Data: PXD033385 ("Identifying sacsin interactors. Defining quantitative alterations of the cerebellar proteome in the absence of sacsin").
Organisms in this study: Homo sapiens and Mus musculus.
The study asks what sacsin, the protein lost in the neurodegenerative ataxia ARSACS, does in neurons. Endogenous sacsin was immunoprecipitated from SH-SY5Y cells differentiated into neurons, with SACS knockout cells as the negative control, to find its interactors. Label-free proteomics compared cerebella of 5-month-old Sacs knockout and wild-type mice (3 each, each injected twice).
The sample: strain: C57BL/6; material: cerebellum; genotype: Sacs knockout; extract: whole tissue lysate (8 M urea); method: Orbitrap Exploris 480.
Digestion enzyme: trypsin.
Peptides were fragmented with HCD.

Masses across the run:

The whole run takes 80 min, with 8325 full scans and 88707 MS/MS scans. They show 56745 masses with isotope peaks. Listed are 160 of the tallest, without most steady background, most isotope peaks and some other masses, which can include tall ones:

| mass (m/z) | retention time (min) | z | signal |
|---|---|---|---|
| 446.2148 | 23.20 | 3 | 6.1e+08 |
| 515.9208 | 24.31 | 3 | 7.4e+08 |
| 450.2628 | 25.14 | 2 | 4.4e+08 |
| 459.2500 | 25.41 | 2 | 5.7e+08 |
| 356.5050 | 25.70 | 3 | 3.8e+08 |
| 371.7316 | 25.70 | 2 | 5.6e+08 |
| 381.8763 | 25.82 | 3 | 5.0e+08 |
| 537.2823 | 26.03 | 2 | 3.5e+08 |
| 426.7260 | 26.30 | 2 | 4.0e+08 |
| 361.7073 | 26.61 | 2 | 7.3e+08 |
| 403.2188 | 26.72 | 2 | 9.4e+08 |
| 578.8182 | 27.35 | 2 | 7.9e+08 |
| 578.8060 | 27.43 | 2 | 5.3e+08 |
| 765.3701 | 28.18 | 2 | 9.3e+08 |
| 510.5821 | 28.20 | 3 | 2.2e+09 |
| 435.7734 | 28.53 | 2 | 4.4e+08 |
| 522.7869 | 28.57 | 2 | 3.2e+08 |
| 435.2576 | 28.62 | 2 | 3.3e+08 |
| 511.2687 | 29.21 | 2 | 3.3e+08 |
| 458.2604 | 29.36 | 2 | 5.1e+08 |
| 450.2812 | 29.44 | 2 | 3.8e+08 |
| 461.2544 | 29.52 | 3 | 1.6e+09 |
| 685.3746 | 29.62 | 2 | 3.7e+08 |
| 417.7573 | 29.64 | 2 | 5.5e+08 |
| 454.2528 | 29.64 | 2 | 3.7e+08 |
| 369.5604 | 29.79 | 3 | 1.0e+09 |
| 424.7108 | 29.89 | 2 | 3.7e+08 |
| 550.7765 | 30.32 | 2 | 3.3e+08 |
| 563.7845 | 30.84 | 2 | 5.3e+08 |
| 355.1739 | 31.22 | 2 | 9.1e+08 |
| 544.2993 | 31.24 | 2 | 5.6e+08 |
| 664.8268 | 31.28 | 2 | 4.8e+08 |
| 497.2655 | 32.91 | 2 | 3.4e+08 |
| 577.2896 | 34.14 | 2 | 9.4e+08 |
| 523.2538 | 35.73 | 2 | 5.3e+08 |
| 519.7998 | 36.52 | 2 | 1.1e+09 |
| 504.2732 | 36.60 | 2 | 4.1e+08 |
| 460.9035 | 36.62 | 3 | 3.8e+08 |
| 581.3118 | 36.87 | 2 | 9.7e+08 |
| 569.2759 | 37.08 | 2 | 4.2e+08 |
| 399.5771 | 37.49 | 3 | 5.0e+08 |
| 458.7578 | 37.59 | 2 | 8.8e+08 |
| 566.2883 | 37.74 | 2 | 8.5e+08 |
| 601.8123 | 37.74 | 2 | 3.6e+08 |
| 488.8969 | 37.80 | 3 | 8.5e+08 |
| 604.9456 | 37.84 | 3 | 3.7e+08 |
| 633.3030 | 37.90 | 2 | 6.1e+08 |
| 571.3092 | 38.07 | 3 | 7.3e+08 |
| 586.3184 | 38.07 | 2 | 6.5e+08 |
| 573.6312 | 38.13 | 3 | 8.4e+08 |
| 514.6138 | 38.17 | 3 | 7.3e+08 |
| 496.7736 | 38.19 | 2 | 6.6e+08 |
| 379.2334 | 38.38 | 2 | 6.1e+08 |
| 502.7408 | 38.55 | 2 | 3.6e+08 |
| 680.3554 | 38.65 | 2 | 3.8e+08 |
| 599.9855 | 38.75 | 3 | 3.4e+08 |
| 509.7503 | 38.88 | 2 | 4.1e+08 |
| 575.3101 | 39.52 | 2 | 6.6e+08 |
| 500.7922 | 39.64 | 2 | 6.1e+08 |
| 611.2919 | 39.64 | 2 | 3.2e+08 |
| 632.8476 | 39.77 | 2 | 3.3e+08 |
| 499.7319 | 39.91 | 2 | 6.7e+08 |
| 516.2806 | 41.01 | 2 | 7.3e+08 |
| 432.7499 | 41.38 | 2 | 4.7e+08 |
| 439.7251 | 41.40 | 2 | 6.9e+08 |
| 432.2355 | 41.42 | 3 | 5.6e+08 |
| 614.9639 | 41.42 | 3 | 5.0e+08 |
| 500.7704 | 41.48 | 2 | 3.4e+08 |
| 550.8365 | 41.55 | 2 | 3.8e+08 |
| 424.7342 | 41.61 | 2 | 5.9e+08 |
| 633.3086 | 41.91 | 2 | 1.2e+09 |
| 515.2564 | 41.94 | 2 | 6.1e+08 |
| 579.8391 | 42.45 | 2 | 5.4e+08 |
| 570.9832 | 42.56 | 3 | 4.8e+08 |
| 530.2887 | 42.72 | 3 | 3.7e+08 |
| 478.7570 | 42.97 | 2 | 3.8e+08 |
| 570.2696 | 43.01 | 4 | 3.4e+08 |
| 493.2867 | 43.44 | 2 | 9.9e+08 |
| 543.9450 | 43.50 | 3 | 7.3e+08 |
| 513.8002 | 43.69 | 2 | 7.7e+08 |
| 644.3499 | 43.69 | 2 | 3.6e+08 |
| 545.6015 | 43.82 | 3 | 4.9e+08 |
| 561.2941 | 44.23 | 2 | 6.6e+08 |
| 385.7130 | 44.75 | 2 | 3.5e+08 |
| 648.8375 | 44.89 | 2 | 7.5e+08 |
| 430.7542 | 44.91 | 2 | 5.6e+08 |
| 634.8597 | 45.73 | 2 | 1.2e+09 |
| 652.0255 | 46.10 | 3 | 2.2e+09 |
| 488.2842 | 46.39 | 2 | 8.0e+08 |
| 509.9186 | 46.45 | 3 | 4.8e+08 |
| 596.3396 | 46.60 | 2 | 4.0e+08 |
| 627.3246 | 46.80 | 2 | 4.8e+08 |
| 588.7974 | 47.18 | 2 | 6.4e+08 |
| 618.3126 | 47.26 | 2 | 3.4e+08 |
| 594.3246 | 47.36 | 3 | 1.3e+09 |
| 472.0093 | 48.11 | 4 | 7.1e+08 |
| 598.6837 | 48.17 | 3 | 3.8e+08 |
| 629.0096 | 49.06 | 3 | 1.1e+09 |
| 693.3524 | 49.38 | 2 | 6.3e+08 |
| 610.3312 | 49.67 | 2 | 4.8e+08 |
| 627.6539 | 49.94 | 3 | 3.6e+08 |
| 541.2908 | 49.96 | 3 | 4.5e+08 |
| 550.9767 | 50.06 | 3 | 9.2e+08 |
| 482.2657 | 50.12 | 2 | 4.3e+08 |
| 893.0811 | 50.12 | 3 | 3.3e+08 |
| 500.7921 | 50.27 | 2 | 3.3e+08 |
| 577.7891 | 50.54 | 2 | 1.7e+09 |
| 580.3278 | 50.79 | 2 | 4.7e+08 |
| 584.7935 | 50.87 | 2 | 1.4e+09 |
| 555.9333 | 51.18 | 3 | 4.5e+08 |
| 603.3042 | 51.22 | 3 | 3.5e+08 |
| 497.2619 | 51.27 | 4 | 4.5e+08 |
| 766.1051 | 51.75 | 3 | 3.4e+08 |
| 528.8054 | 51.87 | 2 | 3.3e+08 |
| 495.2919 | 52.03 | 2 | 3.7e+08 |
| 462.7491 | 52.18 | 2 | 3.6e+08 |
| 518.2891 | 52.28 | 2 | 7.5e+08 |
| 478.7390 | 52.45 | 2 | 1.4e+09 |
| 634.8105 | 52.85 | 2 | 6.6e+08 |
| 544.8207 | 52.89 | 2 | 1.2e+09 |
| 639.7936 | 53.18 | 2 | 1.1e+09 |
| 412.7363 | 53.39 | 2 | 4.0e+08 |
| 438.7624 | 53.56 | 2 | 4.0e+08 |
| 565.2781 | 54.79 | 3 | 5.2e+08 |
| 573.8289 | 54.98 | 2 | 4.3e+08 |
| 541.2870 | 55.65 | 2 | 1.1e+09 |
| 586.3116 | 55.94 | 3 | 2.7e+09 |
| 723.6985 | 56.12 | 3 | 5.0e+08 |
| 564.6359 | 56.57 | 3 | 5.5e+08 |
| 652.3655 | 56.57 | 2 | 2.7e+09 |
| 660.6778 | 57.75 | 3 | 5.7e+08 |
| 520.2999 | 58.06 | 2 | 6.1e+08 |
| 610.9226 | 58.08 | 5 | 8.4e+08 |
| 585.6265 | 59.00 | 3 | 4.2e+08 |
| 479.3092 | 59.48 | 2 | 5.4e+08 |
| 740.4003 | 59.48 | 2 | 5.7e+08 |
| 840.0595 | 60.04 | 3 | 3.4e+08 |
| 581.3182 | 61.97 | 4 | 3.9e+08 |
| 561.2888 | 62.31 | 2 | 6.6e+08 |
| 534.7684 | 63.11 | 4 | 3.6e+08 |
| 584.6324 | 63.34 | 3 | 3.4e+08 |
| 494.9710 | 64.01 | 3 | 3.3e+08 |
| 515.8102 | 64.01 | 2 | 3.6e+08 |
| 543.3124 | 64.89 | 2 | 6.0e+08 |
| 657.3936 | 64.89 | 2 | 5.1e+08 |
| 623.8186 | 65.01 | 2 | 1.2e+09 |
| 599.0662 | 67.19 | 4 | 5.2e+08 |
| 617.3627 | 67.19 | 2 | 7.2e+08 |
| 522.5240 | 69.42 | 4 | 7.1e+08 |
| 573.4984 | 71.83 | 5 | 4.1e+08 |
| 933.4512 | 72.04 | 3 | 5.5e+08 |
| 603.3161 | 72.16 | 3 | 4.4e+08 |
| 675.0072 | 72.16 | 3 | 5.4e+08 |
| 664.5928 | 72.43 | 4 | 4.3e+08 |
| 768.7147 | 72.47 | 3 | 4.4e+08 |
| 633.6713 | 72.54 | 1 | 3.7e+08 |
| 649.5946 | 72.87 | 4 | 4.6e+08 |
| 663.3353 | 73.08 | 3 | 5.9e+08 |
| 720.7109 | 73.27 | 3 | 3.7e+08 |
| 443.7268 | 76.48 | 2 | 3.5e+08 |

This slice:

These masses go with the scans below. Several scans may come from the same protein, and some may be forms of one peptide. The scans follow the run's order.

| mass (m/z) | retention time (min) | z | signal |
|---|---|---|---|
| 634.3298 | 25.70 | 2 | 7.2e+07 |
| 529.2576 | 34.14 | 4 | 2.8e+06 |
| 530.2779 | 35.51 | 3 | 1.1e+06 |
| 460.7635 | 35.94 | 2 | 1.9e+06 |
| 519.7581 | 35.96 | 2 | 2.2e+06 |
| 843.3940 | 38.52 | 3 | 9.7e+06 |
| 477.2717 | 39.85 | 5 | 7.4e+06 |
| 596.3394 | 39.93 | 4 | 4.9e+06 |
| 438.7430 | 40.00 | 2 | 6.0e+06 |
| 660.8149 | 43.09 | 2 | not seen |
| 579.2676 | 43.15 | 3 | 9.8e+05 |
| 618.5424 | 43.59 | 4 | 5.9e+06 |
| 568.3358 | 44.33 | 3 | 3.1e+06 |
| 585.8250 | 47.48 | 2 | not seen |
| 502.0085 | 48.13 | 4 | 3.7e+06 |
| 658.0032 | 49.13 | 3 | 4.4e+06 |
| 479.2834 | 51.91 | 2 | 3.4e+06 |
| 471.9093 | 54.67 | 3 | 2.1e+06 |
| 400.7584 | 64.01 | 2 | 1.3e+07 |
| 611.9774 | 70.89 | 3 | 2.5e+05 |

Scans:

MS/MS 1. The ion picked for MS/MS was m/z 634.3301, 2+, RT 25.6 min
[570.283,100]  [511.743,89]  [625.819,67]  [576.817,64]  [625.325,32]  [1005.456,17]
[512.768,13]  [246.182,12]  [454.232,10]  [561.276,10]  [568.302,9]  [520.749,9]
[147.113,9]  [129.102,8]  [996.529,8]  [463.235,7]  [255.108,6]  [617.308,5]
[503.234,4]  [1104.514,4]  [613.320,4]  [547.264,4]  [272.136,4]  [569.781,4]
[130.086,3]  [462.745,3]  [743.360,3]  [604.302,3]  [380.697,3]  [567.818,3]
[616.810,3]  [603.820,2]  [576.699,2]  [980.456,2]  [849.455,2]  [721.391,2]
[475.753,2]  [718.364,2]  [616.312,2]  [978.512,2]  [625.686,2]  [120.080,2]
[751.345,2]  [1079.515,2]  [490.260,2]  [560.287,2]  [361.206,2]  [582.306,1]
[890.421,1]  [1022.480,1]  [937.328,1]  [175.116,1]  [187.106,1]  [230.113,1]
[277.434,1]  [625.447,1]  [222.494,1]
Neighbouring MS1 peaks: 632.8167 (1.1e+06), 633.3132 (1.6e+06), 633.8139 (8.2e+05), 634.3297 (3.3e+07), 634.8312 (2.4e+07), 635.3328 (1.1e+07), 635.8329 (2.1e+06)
Explained peaks: y1 (147.11); y2 (246.18); y3 (361.21); y6 (721.39); y7 (849.46); y8 (996.53); y9(2+) (576.82); b2 (272.14); b4 (547.26); b6(2+) (380.70); b7(2+) (454.23); b8 (1022.48); b8(2+) (511.74); b9(2+) (561.28); y1-H2O (129.10); y1-NH3 (130.09); y4-H2O (490.26); y8-H2O (978.51); y9-H2O(2+) (567.82); y9-NH3(2+) (568.30); b2-NH3 (255.11); b6-NH3 (743.36); b7-NH3 (890.42); b8-NH3 (1005.46); b8-NH3(2+) (503.23); b9-NH3 (1104.51); precursor-H2O(2+) (625.33); precursor-NH3(2+) (625.82); imm F (120.08)
Best candidate: DRFQGRFDVK, secure

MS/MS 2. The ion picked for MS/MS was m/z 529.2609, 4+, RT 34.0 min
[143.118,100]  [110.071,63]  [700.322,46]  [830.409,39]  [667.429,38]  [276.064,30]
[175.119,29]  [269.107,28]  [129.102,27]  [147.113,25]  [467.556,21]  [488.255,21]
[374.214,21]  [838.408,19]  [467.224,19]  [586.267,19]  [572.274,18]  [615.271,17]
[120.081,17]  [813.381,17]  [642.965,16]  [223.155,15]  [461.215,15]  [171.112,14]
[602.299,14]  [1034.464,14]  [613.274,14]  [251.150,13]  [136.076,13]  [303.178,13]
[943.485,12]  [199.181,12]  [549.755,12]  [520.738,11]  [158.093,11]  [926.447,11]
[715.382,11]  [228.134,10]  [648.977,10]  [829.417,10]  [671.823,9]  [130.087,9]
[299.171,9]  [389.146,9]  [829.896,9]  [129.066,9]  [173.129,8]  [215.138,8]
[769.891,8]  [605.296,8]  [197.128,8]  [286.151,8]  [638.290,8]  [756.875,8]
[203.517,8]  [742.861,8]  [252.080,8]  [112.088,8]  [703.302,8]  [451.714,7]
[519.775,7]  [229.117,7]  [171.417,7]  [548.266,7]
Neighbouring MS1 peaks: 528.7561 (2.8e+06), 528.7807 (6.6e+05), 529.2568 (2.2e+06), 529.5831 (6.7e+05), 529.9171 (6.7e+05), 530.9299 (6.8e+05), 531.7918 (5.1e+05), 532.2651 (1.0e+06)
Explained peaks: y1 (175.12); y2 (303.18); y3 (374.21); y4 (488.26); y5 (602.30); y6 (715.38); y7 (830.41); y8 (943.49); y14(2+) (838.41); b2 (171.11); b9 (1034.46); b10(2+) (586.27); b12(2+) (700.32); y1-NH3 (158.09); y2-NH3 (286.15); y7-NH3 (813.38); y14-NH3(2+) (829.90); a2 (143.12); internal-LT-H2O (197.13); internal-LT (215.14); internal-HL-CO (223.16); internal-LN (228.13); internal-LD (229.12); internal-HL (251.15); internal-MH (269.11); imm H (110.07); imm R-NH3 (112.09)
Best candidate: GLMHHLTEDHLDLNNAQR, secure

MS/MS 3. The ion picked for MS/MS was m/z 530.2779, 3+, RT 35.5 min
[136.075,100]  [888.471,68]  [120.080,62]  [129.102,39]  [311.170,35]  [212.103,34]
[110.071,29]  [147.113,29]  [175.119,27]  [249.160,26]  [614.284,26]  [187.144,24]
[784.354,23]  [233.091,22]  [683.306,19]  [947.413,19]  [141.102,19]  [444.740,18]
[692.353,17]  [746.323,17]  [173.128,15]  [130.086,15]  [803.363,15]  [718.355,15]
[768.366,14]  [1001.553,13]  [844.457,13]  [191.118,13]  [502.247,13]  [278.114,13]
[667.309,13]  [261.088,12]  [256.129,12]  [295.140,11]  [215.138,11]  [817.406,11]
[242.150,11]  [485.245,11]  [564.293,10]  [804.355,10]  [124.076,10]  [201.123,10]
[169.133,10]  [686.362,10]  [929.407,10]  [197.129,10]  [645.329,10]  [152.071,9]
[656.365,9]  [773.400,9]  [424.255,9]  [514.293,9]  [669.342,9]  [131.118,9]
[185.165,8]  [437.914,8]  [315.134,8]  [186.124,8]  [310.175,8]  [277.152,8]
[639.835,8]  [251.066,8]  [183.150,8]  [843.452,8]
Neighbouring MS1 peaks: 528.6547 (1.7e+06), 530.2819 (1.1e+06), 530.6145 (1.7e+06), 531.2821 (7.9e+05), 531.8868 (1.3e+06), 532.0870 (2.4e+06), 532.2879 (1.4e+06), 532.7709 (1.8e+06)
Explained peaks: y1 (175.12); y5 (564.29); y6 (692.35); y8 (888.47); y8(2+) (444.74); y9 (1001.55); y12(2+) (656.37); y12(3+) (437.91); b2 (278.11); b2-NH3 (261.09); internal-PNV (311.17); internal-PNVL (424.26); imm Y (136.08)
Best candidate: YNPNVLPVQCTGKR, probable

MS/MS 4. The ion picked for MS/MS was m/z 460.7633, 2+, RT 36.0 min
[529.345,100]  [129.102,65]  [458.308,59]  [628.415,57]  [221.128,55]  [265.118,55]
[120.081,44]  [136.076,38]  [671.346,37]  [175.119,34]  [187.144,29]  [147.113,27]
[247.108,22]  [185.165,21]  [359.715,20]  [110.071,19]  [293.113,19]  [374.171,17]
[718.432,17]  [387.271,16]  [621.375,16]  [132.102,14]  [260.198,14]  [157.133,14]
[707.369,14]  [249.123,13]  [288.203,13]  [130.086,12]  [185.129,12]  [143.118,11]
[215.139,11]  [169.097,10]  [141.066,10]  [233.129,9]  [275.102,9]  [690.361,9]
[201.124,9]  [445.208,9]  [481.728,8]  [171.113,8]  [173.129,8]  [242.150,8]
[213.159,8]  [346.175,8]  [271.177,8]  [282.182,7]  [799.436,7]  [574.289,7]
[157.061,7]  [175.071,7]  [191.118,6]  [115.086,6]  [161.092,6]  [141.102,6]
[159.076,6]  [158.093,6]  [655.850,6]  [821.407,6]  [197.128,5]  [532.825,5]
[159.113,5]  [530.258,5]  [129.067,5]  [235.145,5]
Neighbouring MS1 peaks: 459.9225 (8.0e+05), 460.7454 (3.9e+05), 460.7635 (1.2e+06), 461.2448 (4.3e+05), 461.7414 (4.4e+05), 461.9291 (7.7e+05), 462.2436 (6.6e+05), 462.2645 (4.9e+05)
Explained peaks: y1 (175.12); y2 (288.20); y3 (387.27); y4 (458.31); y5 (529.35); y6 (628.42); b2 (293.11); y1-NH3 (158.09); y2-NH3 (271.18); b2-H2O (275.10); b3-H2O (374.17); b4-H2O (445.21); a2 (265.12); internal-VAA (242.15); imm Y (136.08)
Best candidate: EYVAAVLR, secure

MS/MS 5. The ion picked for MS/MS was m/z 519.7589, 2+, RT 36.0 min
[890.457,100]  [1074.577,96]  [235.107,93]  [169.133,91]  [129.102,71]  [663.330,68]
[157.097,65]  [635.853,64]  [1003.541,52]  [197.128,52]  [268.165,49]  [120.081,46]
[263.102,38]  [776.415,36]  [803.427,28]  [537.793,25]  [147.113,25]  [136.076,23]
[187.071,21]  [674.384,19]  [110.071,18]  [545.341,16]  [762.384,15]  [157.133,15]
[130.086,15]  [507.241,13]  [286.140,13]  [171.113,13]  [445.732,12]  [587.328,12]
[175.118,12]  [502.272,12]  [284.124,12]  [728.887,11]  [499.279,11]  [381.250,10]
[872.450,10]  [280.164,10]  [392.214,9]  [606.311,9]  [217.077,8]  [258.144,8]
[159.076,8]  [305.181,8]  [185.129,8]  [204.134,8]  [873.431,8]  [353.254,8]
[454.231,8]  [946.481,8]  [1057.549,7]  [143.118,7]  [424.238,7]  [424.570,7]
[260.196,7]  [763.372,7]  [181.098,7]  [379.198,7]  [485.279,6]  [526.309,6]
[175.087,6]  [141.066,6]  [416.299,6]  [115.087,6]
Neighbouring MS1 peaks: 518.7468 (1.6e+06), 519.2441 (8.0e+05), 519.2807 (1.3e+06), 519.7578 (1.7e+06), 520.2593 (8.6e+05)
Explained peaks: y1 (147.11); y2 (204.13); y3 (305.18); y4 (392.21); y5 (507.24); y6 (606.31); y7 (663.33); y8 (776.42); b2 (263.10); y1-H2O (129.10); y1-NH3 (130.09); a2 (235.11); imm F (120.08)
Best candidate: DFIGVDSTGK, secure
Probable co-eluting peptide: VGEPVALSEEERLK, charge 3, m/z 519.28; its peaks: b2 (157.10); y2 (260.20); b3 (286.14); y3 (416.30); y4 (545.34); y5 (674.38); y6 (803.43); y7 (890.46); y8 (1003.54); y9 (1074.58)

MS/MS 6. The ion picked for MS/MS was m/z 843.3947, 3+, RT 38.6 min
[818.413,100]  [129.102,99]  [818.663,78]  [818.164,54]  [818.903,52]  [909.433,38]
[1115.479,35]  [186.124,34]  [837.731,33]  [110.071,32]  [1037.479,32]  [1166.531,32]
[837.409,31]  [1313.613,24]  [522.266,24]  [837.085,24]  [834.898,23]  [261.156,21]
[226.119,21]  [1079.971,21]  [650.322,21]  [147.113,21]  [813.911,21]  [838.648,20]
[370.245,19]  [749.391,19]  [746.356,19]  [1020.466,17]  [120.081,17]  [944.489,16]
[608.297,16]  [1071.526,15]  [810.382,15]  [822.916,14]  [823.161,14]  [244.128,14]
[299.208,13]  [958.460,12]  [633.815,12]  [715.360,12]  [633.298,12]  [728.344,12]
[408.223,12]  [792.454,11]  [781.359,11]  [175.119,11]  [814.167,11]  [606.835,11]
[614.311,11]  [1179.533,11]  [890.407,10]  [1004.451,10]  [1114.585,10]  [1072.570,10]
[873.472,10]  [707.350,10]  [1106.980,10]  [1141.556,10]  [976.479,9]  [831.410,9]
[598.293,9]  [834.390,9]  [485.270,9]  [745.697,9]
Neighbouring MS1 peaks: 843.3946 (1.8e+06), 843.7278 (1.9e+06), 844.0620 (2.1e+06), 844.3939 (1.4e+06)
Explained peaks: y1 (147.11); y2 (261.16); y3 (408.22); y4 (522.27); y5 (650.32); y6 (749.39); y7 (909.43); y8 (1037.48); y9 (1166.53); y10 (1313.61); y17(2+) (1079.97); y18(2+) (1115.48); y19(2+) (1179.53); b3 (299.21); b4 (370.25); b5 (485.27); b6 (614.31); b7 (715.36); b11(2+) (608.30); b13(2+) (746.36); b14(2+) (810.38); b15(2+) (890.41); y1-H2O (129.10); y2-NH3 (244.13); y5-NH3 (633.30); y8-NH3 (1020.47); y18-NH3(2+) (1106.98); precursor-NH3(3+) (837.73); imm F (120.08)
Best candidate: LGKADETKDEQFEQC[+57.0215]VQNFNK, secure

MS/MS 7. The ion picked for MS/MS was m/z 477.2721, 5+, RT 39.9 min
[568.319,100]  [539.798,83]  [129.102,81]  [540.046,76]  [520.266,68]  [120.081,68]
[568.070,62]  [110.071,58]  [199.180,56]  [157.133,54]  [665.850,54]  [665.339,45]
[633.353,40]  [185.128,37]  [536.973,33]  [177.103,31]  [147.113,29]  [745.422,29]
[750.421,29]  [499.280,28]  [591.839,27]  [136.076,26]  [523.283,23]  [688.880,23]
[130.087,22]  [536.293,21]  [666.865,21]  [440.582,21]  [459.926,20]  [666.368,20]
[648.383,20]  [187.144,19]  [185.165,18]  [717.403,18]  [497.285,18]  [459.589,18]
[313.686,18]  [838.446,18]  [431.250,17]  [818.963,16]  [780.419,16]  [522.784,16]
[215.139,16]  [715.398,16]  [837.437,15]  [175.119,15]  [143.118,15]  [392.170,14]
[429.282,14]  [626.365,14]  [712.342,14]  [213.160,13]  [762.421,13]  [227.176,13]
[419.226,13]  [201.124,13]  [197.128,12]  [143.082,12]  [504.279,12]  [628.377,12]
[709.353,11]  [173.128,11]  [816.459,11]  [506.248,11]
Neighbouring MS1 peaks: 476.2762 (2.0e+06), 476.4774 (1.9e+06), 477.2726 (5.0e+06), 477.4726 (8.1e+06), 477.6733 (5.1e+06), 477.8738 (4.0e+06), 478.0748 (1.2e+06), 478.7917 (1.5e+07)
Explained peaks: y1 (147.11); y4 (520.27); y5 (633.35); y6 (780.42); y7 (837.44); y7(2+) (419.23); y14(2+) (838.45); b2 (227.18); y1-H2O (129.10); y1-NH3 (130.09); a2 (199.18); imm H (110.07); imm F (120.08)
Best candidate: LINRPIIVFRGEHGFIGC[+57.0215]RK, probable

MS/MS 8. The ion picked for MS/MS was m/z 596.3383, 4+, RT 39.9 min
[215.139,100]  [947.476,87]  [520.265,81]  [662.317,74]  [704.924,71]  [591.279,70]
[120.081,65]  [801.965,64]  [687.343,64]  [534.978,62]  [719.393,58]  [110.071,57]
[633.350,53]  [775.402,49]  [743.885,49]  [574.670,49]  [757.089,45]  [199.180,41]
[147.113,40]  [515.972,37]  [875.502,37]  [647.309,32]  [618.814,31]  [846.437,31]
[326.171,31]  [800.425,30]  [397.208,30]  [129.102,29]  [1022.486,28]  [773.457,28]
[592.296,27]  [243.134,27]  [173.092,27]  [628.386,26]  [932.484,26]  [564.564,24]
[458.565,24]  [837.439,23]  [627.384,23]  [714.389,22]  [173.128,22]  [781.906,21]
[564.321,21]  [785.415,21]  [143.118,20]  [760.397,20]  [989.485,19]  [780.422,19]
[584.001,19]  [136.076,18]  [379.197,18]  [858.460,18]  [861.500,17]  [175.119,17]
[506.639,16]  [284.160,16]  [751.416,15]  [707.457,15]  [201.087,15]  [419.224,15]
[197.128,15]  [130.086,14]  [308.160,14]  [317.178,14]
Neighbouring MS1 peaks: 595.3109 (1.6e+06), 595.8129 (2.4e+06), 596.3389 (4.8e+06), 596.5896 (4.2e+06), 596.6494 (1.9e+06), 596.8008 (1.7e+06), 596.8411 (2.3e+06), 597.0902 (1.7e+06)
The same neutral mass as scan 7, at another charge and at about the same time. Recurring here: scan 7's y1, y4, y5, y6, y7 and y7(2+).
Explained peaks: y1 (147.11); y4 (520.27); y5 (633.35); y5(2+) (317.18); y6 (780.42); y7 (837.44); y7(2+) (419.22); y13(2+) (781.91); y18(3+) (719.39); y19(3+) (757.09); b6 (707.46); b12(2+) (704.92); b13(2+) (773.46); b13(3+) (515.97); b14(2+) (801.97); b14(3+) (534.98); b15(2+) (875.50); b15(3+) (584.00); y1-H2O (129.10); y1-NH3 (130.09); a2 (199.18); imm H (110.07); imm F (120.08)
Best candidate: LINRPIIVFRGEHGFIGC[+57.0215]RK, secure

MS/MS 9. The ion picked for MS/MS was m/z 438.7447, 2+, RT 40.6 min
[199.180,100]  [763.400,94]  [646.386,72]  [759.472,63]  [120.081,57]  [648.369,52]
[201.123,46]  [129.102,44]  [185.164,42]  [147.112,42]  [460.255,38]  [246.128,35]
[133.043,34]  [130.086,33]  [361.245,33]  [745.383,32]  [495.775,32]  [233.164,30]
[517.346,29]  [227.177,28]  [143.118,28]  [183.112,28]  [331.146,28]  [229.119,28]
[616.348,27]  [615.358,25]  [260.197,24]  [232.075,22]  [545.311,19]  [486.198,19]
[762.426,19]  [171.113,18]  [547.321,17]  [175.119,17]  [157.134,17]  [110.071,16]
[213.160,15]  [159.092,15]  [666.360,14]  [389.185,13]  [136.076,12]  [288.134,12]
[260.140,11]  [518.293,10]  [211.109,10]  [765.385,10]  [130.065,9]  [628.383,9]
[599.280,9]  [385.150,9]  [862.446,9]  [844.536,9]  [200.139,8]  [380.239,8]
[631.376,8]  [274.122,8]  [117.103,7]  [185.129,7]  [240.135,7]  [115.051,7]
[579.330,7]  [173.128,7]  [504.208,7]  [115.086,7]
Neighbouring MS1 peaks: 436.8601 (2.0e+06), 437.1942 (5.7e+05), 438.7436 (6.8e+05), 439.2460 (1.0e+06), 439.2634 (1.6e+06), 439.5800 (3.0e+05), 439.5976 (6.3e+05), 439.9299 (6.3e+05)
Explained peaks: y1 (147.11); y2 (260.20); y3 (361.25); y4 (547.32); y5 (648.37); y6 (763.40); b2 (229.12); y1-H2O (129.10); y1-NH3 (130.09); y6-H2O (745.38); b2-H2O (211.11); b5-H2O (599.28); a2 (201.12); internal-TWT (389.19); internal-DTWT (504.21); imm W (159.09)
Best candidate: LDTWTLK, secure

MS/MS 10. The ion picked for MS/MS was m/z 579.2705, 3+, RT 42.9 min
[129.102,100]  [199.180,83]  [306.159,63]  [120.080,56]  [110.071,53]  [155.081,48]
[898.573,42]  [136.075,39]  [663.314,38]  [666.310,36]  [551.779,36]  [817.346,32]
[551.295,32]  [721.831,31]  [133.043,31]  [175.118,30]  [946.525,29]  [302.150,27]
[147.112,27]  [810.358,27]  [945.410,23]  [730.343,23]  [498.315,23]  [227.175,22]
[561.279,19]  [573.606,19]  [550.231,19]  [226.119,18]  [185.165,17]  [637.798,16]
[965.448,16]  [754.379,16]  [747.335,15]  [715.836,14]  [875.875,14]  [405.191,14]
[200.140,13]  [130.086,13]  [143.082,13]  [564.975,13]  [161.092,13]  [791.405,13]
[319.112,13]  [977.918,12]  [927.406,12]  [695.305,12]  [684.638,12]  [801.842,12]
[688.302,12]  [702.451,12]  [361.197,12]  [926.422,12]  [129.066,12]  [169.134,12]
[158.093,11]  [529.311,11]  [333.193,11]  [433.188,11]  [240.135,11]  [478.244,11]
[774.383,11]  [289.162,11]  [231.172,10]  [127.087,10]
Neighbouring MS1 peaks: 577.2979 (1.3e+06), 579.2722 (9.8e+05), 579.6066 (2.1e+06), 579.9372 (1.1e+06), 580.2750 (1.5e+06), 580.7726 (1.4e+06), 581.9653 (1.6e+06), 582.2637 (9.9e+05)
Explained peaks: y1 (175.12); y2 (306.16); y4 (550.23); y5 (663.31); y6 (791.41); b5 (688.30); b6 (817.35); b7 (945.41); b11(2+) (715.84); y1-NH3 (158.09); y6-NH3 (774.38); b7-H2O (927.41); precursor-NH3(3+) (573.61)
Best candidate: EERSWEQKLEDMR, secure

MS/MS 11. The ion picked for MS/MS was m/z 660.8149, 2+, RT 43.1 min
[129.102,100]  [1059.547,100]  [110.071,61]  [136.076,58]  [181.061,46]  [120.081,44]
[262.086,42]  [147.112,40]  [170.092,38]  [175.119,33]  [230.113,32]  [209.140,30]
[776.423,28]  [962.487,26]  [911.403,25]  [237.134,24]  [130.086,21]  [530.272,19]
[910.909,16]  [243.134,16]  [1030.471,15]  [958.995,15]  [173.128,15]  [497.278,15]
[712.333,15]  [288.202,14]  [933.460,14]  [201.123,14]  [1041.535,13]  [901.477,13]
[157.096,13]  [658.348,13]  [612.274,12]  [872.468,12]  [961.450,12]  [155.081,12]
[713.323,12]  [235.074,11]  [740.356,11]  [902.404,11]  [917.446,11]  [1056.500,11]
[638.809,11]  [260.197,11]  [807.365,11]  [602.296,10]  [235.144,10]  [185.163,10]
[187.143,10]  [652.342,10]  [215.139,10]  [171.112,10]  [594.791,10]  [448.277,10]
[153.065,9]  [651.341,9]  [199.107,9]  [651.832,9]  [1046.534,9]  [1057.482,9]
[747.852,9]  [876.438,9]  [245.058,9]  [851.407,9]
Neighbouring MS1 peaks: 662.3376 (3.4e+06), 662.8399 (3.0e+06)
Explained peaks: y1 (147.11); y4 (448.28); y7 (776.42); y8 (962.49); y9 (1059.55); y9(2+) (530.27); b2 (262.09); y1-H2O (129.10); y1-NH3 (130.09); y9-H2O (1041.54); y10-H2O(2+) (594.79); b2-NH3 (245.06); internal-PWNVD (612.27); internal-PWNVDT (713.32)
Best candidate: NM[+15.9949]PWNVDTLSK, secure

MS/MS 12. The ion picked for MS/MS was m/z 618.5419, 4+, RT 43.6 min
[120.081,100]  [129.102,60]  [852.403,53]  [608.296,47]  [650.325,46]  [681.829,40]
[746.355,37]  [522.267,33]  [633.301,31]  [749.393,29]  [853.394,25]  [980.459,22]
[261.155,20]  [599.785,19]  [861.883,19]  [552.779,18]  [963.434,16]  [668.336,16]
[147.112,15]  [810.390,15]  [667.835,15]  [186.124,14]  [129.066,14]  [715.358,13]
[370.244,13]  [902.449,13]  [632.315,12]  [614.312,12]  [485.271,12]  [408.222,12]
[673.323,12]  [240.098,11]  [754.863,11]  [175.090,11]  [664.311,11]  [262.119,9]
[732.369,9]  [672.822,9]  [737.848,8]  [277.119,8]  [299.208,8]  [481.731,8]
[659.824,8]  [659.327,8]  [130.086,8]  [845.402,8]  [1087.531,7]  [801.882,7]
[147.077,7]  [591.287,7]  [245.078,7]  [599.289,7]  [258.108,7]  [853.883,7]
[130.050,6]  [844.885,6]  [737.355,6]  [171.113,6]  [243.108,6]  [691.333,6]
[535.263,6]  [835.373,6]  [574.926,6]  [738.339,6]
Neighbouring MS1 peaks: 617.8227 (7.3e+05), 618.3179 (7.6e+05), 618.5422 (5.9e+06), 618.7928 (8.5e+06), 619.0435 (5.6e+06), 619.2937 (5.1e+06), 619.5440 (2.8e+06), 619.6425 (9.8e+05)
Relative to scan 6, this peptide measures about 57.02 Da lighter. The peaks in common include scan 6's b11(2+), b13(2+), y1, y2, y3, y4, y5 and y6. Moved by the same mass, divided by the ion's charge: that scan's b15(2+) to 861.88, y7 to 852.40, y8 to 980.46.
Explained peaks: y1 (147.11); y2 (261.16); y3 (408.22); y4 (522.27); y5 (650.33); y6 (749.39); y7 (852.40); y8 (980.46); b2 (171.11); b3 (299.21); b4 (370.24); b5 (485.27); b6 (614.31); b7 (715.36); b10 (1087.53); b11(2+) (608.30); b12(2+) (681.83); b13(2+) (746.36); b15(2+) (861.88); b15(3+) (574.93); y1-H2O (129.10); y1-NH3 (130.09); y5-NH3 (633.30); y6-NH3 (732.37); y7-NH3 (835.37); y8-NH3 (963.43); b10-H2O(2+) (535.26); b11-H2O(2+) (599.29); b11-NH3(2+) (599.79); b12-H2O(2+) (672.82); b12-NH3(2+) (673.32); internal-GK (186.12); internal-EQ-H2O (240.10); internal-QN (243.11); internal-DE (245.08); internal-EQ (258.11); internal-NF (262.12); internal-FE (277.12); imm F (120.08)
Best candidate: LGKADETKDEQFEQCVQNFNK, secure

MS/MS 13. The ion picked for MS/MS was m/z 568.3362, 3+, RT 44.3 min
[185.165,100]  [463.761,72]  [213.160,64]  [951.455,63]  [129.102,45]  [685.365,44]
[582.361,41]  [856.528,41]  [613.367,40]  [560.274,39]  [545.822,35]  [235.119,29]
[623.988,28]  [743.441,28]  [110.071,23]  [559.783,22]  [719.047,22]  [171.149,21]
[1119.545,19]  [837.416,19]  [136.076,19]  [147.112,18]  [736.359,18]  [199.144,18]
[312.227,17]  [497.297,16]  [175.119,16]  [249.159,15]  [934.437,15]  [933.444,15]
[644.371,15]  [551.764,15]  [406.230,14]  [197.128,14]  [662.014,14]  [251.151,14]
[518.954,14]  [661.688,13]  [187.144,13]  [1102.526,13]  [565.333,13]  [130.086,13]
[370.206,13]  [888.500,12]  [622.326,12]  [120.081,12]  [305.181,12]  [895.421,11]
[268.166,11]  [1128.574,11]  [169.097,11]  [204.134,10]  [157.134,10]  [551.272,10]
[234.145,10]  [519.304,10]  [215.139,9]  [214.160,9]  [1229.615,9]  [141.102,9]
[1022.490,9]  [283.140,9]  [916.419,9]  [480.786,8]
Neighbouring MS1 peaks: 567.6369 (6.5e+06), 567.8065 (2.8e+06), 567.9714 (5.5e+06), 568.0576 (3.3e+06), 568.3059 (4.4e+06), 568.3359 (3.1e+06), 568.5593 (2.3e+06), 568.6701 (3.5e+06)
Explained peaks: y1 (175.12); y5 (644.37); y6 (743.44); y7 (856.53); y8(2+) (497.30); y9(2+) (545.82); b6 (613.37); b9(2+) (480.79); b3-H2O(2+) (120.08); imm H (110.07)
Best candidate: KAGKLDPHLVLDQLR, probable

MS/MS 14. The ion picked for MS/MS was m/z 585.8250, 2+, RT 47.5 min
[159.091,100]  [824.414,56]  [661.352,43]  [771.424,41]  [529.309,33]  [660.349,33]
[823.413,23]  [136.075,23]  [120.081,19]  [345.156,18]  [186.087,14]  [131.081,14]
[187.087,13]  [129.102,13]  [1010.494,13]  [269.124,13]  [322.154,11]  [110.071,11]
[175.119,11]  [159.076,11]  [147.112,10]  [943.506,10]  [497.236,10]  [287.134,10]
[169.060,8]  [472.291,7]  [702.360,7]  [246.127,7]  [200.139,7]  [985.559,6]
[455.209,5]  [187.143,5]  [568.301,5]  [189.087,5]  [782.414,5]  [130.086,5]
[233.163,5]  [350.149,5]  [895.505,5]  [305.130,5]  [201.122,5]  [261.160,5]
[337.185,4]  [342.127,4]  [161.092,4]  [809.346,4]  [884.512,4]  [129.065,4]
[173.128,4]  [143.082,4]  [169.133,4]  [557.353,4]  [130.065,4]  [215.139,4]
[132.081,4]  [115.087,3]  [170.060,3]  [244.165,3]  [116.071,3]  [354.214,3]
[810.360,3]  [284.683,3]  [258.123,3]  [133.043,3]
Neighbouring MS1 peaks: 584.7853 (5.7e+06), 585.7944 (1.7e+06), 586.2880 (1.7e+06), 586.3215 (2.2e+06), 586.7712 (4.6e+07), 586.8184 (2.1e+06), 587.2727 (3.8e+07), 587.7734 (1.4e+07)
Explained peaks: y1 (147.11); y7 (771.42); y8 (884.51); y9 (985.56); b2 (186.09); b3 (287.13); y1-H2O (129.10); y1-NH3 (130.09); b2-NH3 (169.06); b3-H2O (269.12)
Best candidate: GQTIPEDILGK, probable
Probable co-eluting peptide: SAWYMGPVTR, charge 2, m/z 584.28; its peaks: b2 (159.08); y1 (175.12); b3 (345.16); y5 (529.31); y6 (660.35); y7 (823.41)

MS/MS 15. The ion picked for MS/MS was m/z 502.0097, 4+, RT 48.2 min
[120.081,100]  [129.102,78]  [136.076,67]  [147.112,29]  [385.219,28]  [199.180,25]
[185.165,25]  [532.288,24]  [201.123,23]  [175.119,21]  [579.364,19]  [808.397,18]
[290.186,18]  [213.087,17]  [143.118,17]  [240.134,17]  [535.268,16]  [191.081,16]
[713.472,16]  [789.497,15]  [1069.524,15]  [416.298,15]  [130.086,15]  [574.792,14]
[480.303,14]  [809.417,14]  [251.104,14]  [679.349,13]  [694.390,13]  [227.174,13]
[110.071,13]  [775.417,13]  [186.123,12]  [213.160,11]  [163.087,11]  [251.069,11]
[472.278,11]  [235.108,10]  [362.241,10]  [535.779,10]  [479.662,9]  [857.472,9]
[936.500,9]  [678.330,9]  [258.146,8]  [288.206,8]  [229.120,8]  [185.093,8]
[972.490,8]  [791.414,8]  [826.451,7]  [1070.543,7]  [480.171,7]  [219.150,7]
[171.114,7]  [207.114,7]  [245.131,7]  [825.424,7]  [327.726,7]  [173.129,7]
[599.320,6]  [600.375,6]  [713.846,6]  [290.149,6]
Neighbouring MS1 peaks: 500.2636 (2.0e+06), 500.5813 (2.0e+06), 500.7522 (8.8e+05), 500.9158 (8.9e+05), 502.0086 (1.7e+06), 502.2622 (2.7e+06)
Explained peaks: y1 (147.11); y3 (416.30); y4 (579.36); y4(2+) (290.19); y5 (694.39); y7 (972.49); y8 (1069.52); y8(2+) (535.27); y9(2+) (599.32); b3 (385.22); b4 (532.29); b5 (679.35); b6 (808.40); b7 (936.50); b9(2+) (574.79); b11(2+) (713.85); y1-H2O (129.10); y1-NH3 (130.09); internal-PD-CO (185.09); internal-LD-CO (201.12); internal-PD (213.09); internal-LD (229.12); internal-EK-H2O (240.13); internal-EK (258.15); imm F (120.08); imm Y (136.08)
Best candidate: RLDFFEKPDYDYLRK, secure

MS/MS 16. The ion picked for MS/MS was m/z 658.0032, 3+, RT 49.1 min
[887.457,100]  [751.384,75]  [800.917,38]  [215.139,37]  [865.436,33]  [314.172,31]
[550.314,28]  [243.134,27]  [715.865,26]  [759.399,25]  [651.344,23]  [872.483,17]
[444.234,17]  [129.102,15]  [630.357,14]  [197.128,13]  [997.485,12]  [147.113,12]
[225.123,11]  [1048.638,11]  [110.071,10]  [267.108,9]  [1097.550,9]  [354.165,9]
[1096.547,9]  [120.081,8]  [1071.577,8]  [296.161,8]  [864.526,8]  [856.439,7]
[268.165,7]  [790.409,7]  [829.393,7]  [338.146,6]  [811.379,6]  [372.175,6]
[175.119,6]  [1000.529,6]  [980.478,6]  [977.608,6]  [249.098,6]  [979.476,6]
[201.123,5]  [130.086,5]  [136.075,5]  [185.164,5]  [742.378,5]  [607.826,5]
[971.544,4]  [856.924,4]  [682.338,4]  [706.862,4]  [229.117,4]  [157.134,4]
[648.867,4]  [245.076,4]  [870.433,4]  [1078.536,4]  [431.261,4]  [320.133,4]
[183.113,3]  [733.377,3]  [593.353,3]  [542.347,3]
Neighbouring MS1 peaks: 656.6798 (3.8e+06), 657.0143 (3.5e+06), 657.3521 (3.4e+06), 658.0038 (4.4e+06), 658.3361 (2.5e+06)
Explained peaks: y1 (175.12); y9(2+) (550.31); y10(2+) (607.83); y11(2+) (651.34); y12(2+) (715.87); y13(2+) (751.38); y14(2+) (800.92); y15(2+) (865.44); b2 (243.13); b3 (372.18); y12-H2O(2+) (706.86); y13-H2O(2+) (742.38); y15-H2O(2+) (856.44); y15-NH3(2+) (856.92); b2-H2O (225.12); b3-H2O (354.17); a2 (215.14); internal-EV-CO (201.12); internal-EV (229.12)
Best candidate: ELEVAESDGQVELERLR, secure
Probable co-eluting peptide: EDLDKVEPAVIEAQNAVK, charge 3, m/z 656.68; its peaks: y1 (147.11); b2 (245.08); y4 (431.26); y6 (630.36); y7 (759.40); b7 (829.39); y8 (872.48); y9 (971.54); b9 (997.49); b10 (1096.55)

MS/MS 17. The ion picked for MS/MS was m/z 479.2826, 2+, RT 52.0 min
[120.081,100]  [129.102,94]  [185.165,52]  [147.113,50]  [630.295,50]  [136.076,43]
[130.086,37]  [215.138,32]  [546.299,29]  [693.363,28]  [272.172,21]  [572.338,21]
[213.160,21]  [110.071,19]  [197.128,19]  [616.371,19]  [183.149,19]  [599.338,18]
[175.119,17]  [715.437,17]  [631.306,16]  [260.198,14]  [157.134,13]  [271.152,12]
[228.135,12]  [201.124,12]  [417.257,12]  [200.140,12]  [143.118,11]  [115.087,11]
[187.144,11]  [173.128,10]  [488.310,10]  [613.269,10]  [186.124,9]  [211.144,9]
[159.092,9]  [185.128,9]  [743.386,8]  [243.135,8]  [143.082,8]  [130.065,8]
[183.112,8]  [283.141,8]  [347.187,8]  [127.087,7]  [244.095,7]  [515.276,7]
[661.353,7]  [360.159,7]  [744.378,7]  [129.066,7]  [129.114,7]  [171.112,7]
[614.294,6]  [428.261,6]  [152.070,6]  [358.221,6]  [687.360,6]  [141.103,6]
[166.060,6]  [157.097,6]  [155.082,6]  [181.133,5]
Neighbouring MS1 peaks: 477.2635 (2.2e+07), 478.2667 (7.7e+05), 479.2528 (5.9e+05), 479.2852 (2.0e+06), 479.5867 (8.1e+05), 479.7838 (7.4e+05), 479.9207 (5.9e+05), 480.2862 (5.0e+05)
Explained peaks: y1 (147.11); y2 (260.20); y4 (488.31); y5 (616.37); y6 (715.44); y6(2+) (358.22); b2 (243.14); y1-H2O (129.10); y1-NH3 (130.09); y5-NH3 (599.34); a2 (215.14)
Best candidate: ELVQDLLK, favoured

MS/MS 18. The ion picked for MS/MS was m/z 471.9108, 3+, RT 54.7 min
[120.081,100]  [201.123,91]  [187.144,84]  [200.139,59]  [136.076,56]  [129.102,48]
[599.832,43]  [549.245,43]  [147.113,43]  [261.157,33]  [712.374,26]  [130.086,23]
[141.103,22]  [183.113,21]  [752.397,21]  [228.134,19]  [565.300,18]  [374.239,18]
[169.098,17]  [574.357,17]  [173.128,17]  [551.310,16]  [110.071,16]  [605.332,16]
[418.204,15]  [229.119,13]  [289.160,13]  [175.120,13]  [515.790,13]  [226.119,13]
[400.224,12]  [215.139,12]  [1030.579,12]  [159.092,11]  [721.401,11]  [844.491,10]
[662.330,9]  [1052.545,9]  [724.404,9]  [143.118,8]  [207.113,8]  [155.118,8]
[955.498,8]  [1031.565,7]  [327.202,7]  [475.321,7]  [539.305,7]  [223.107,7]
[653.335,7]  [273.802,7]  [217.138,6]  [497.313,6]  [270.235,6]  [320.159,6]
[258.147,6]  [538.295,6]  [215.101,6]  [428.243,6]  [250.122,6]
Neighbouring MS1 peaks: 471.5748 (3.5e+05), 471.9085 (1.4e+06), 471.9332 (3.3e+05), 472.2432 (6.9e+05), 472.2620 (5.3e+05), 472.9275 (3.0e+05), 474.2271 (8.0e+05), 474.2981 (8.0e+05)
Explained peaks: y1 (175.12); y2 (289.16); y3 (418.20); y4 (549.25); y5 (662.33); b5 (605.33); b6 (752.40); a6 (724.40); imm F (120.08); imm Y (136.08)
Best candidate: KYVVDFLMENR, probable

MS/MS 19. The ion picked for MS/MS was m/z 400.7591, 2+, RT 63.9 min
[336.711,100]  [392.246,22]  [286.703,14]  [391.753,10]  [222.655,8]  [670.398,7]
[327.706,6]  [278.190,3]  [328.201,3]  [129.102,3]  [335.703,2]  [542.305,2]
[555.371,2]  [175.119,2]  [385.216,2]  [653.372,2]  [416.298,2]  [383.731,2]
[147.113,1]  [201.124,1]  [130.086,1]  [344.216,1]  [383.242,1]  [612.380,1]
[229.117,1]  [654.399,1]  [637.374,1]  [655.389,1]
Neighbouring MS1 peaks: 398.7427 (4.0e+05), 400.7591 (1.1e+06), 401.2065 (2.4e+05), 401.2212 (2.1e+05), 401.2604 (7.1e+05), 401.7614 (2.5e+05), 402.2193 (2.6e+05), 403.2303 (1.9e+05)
Explained peaks: y1 (147.11); y3 (416.30); y7(2+) (336.71); b4 (328.20); b5 (385.22); b7 (654.40); b7(2+) (327.71); y1-H2O (129.10); y1-NH3 (130.09); y7-NH3 (655.39); b7-NH3 (637.37); precursor-H2O(2+) (391.75); precursor-NH3(2+) (392.25)
Best candidate: KGAAGLRK, probable

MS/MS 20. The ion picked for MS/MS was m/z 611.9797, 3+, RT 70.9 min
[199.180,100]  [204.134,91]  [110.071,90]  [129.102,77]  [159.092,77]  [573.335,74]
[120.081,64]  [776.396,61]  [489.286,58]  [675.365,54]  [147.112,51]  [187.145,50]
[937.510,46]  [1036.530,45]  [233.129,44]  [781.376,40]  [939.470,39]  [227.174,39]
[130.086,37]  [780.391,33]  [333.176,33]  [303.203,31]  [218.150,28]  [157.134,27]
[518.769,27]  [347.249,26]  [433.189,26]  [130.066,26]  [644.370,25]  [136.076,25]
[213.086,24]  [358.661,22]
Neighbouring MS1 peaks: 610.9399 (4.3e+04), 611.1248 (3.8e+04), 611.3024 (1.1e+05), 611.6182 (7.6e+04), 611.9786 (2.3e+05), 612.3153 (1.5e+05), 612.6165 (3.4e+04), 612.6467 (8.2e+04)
Explained peaks: y1 (147.11); y2 (204.13); y3 (303.20); y4 (489.29); y5 (675.37); y6 (776.40); y7 (939.47); y8 (1036.53); y8(2+) (518.77); b2 (227.17); y1-H2O (129.10); y1-NH3 (130.09); b8-H2O (780.39); b8-NH3 (781.38); a2 (199.18); internal-PD (213.09); imm Y (136.08); imm W (159.09)
Best candidate: LLNTPDGSPYTWWVGK, probable

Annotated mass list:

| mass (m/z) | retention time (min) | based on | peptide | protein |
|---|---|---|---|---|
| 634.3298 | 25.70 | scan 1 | DRFQGRFDVK | Atp1b1 |
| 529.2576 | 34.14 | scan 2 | GLMHHLTEDHLDLNNAQR | Mef2d |
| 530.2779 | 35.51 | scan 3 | YNPNVLPVQCTGKR | Atp1b1 |
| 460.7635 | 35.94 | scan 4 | EYVAAVLR | Vps11 |
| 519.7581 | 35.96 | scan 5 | DFIGVDSTGK | Eif2b3 |
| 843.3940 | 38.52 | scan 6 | LGKADETKDEQFEQC[+57.0215]VQNFNK | Bin1 |
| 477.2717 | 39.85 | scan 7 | LINRPIIVFRGEHGFIGC[+57.0215]RK | Fscn1 |
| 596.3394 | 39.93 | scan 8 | LINRPIIVFRGEHGFIGC[+57.0215]RK | Fscn1 |
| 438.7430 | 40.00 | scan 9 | LDTWTLK | Mef2d |
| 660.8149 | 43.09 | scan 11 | NM[+15.9949]PWNVDTLSK | Cdc37 |
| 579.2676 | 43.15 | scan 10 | EERSWEQKLEDMR | Cdc37 |
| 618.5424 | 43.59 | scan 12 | LGKADETKDEQFEQCVQNFNK | Bin1 |
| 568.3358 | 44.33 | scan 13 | KAGKLDPHLVLDQLR | Myh9 |
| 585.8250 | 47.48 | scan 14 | GQTIPEDILGK | Map2k6 |
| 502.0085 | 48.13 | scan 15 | RLDFFEKPDYDYLRK | Csnk1g3 (or a close relative) |
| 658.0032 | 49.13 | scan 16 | ELEVAESDGQVELERLR | Cdc37 |
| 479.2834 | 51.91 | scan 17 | ELVQDLLK (uncertain) | Sec24a, if the peptide is right |
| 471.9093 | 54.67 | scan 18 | KYVVDFLMENR | Eif2b3 |
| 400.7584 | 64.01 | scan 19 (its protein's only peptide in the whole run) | KGAAGLRK | RNF113B (rests on one peptide) |
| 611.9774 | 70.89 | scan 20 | LLNTPDGSPYTWWVGK | Cntnap2 |

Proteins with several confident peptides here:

- Scans 1 and 3: 2 peptides of Sodium/potassium-transporting ATPase subunit beta-1 (Atp1b1, P14094). These scans cover residues 205-218 and 290-299 of its 304 residues.
- Scans 2 and 9: 2 peptides of Myocyte-specific enhancer factor 2D (Mef2d, Q63943). These scans cover residues 280-297 and 508-514 of its 514 residues.
- Scans 5 and 18: 2 peptides of Translation initiation factor eIF2B subunit gamma (Eif2b3, B1AUN2). These scans cover residues 156-165 and 209-219 of its 452 residues.
- Scans 10, 11 and 16: 3 peptides of Hsp90 co-chaperone Cdc37 (Cdc37, Q61081). These scans cover residues 70-86, 95-107 and 112-122 of its 379 residues.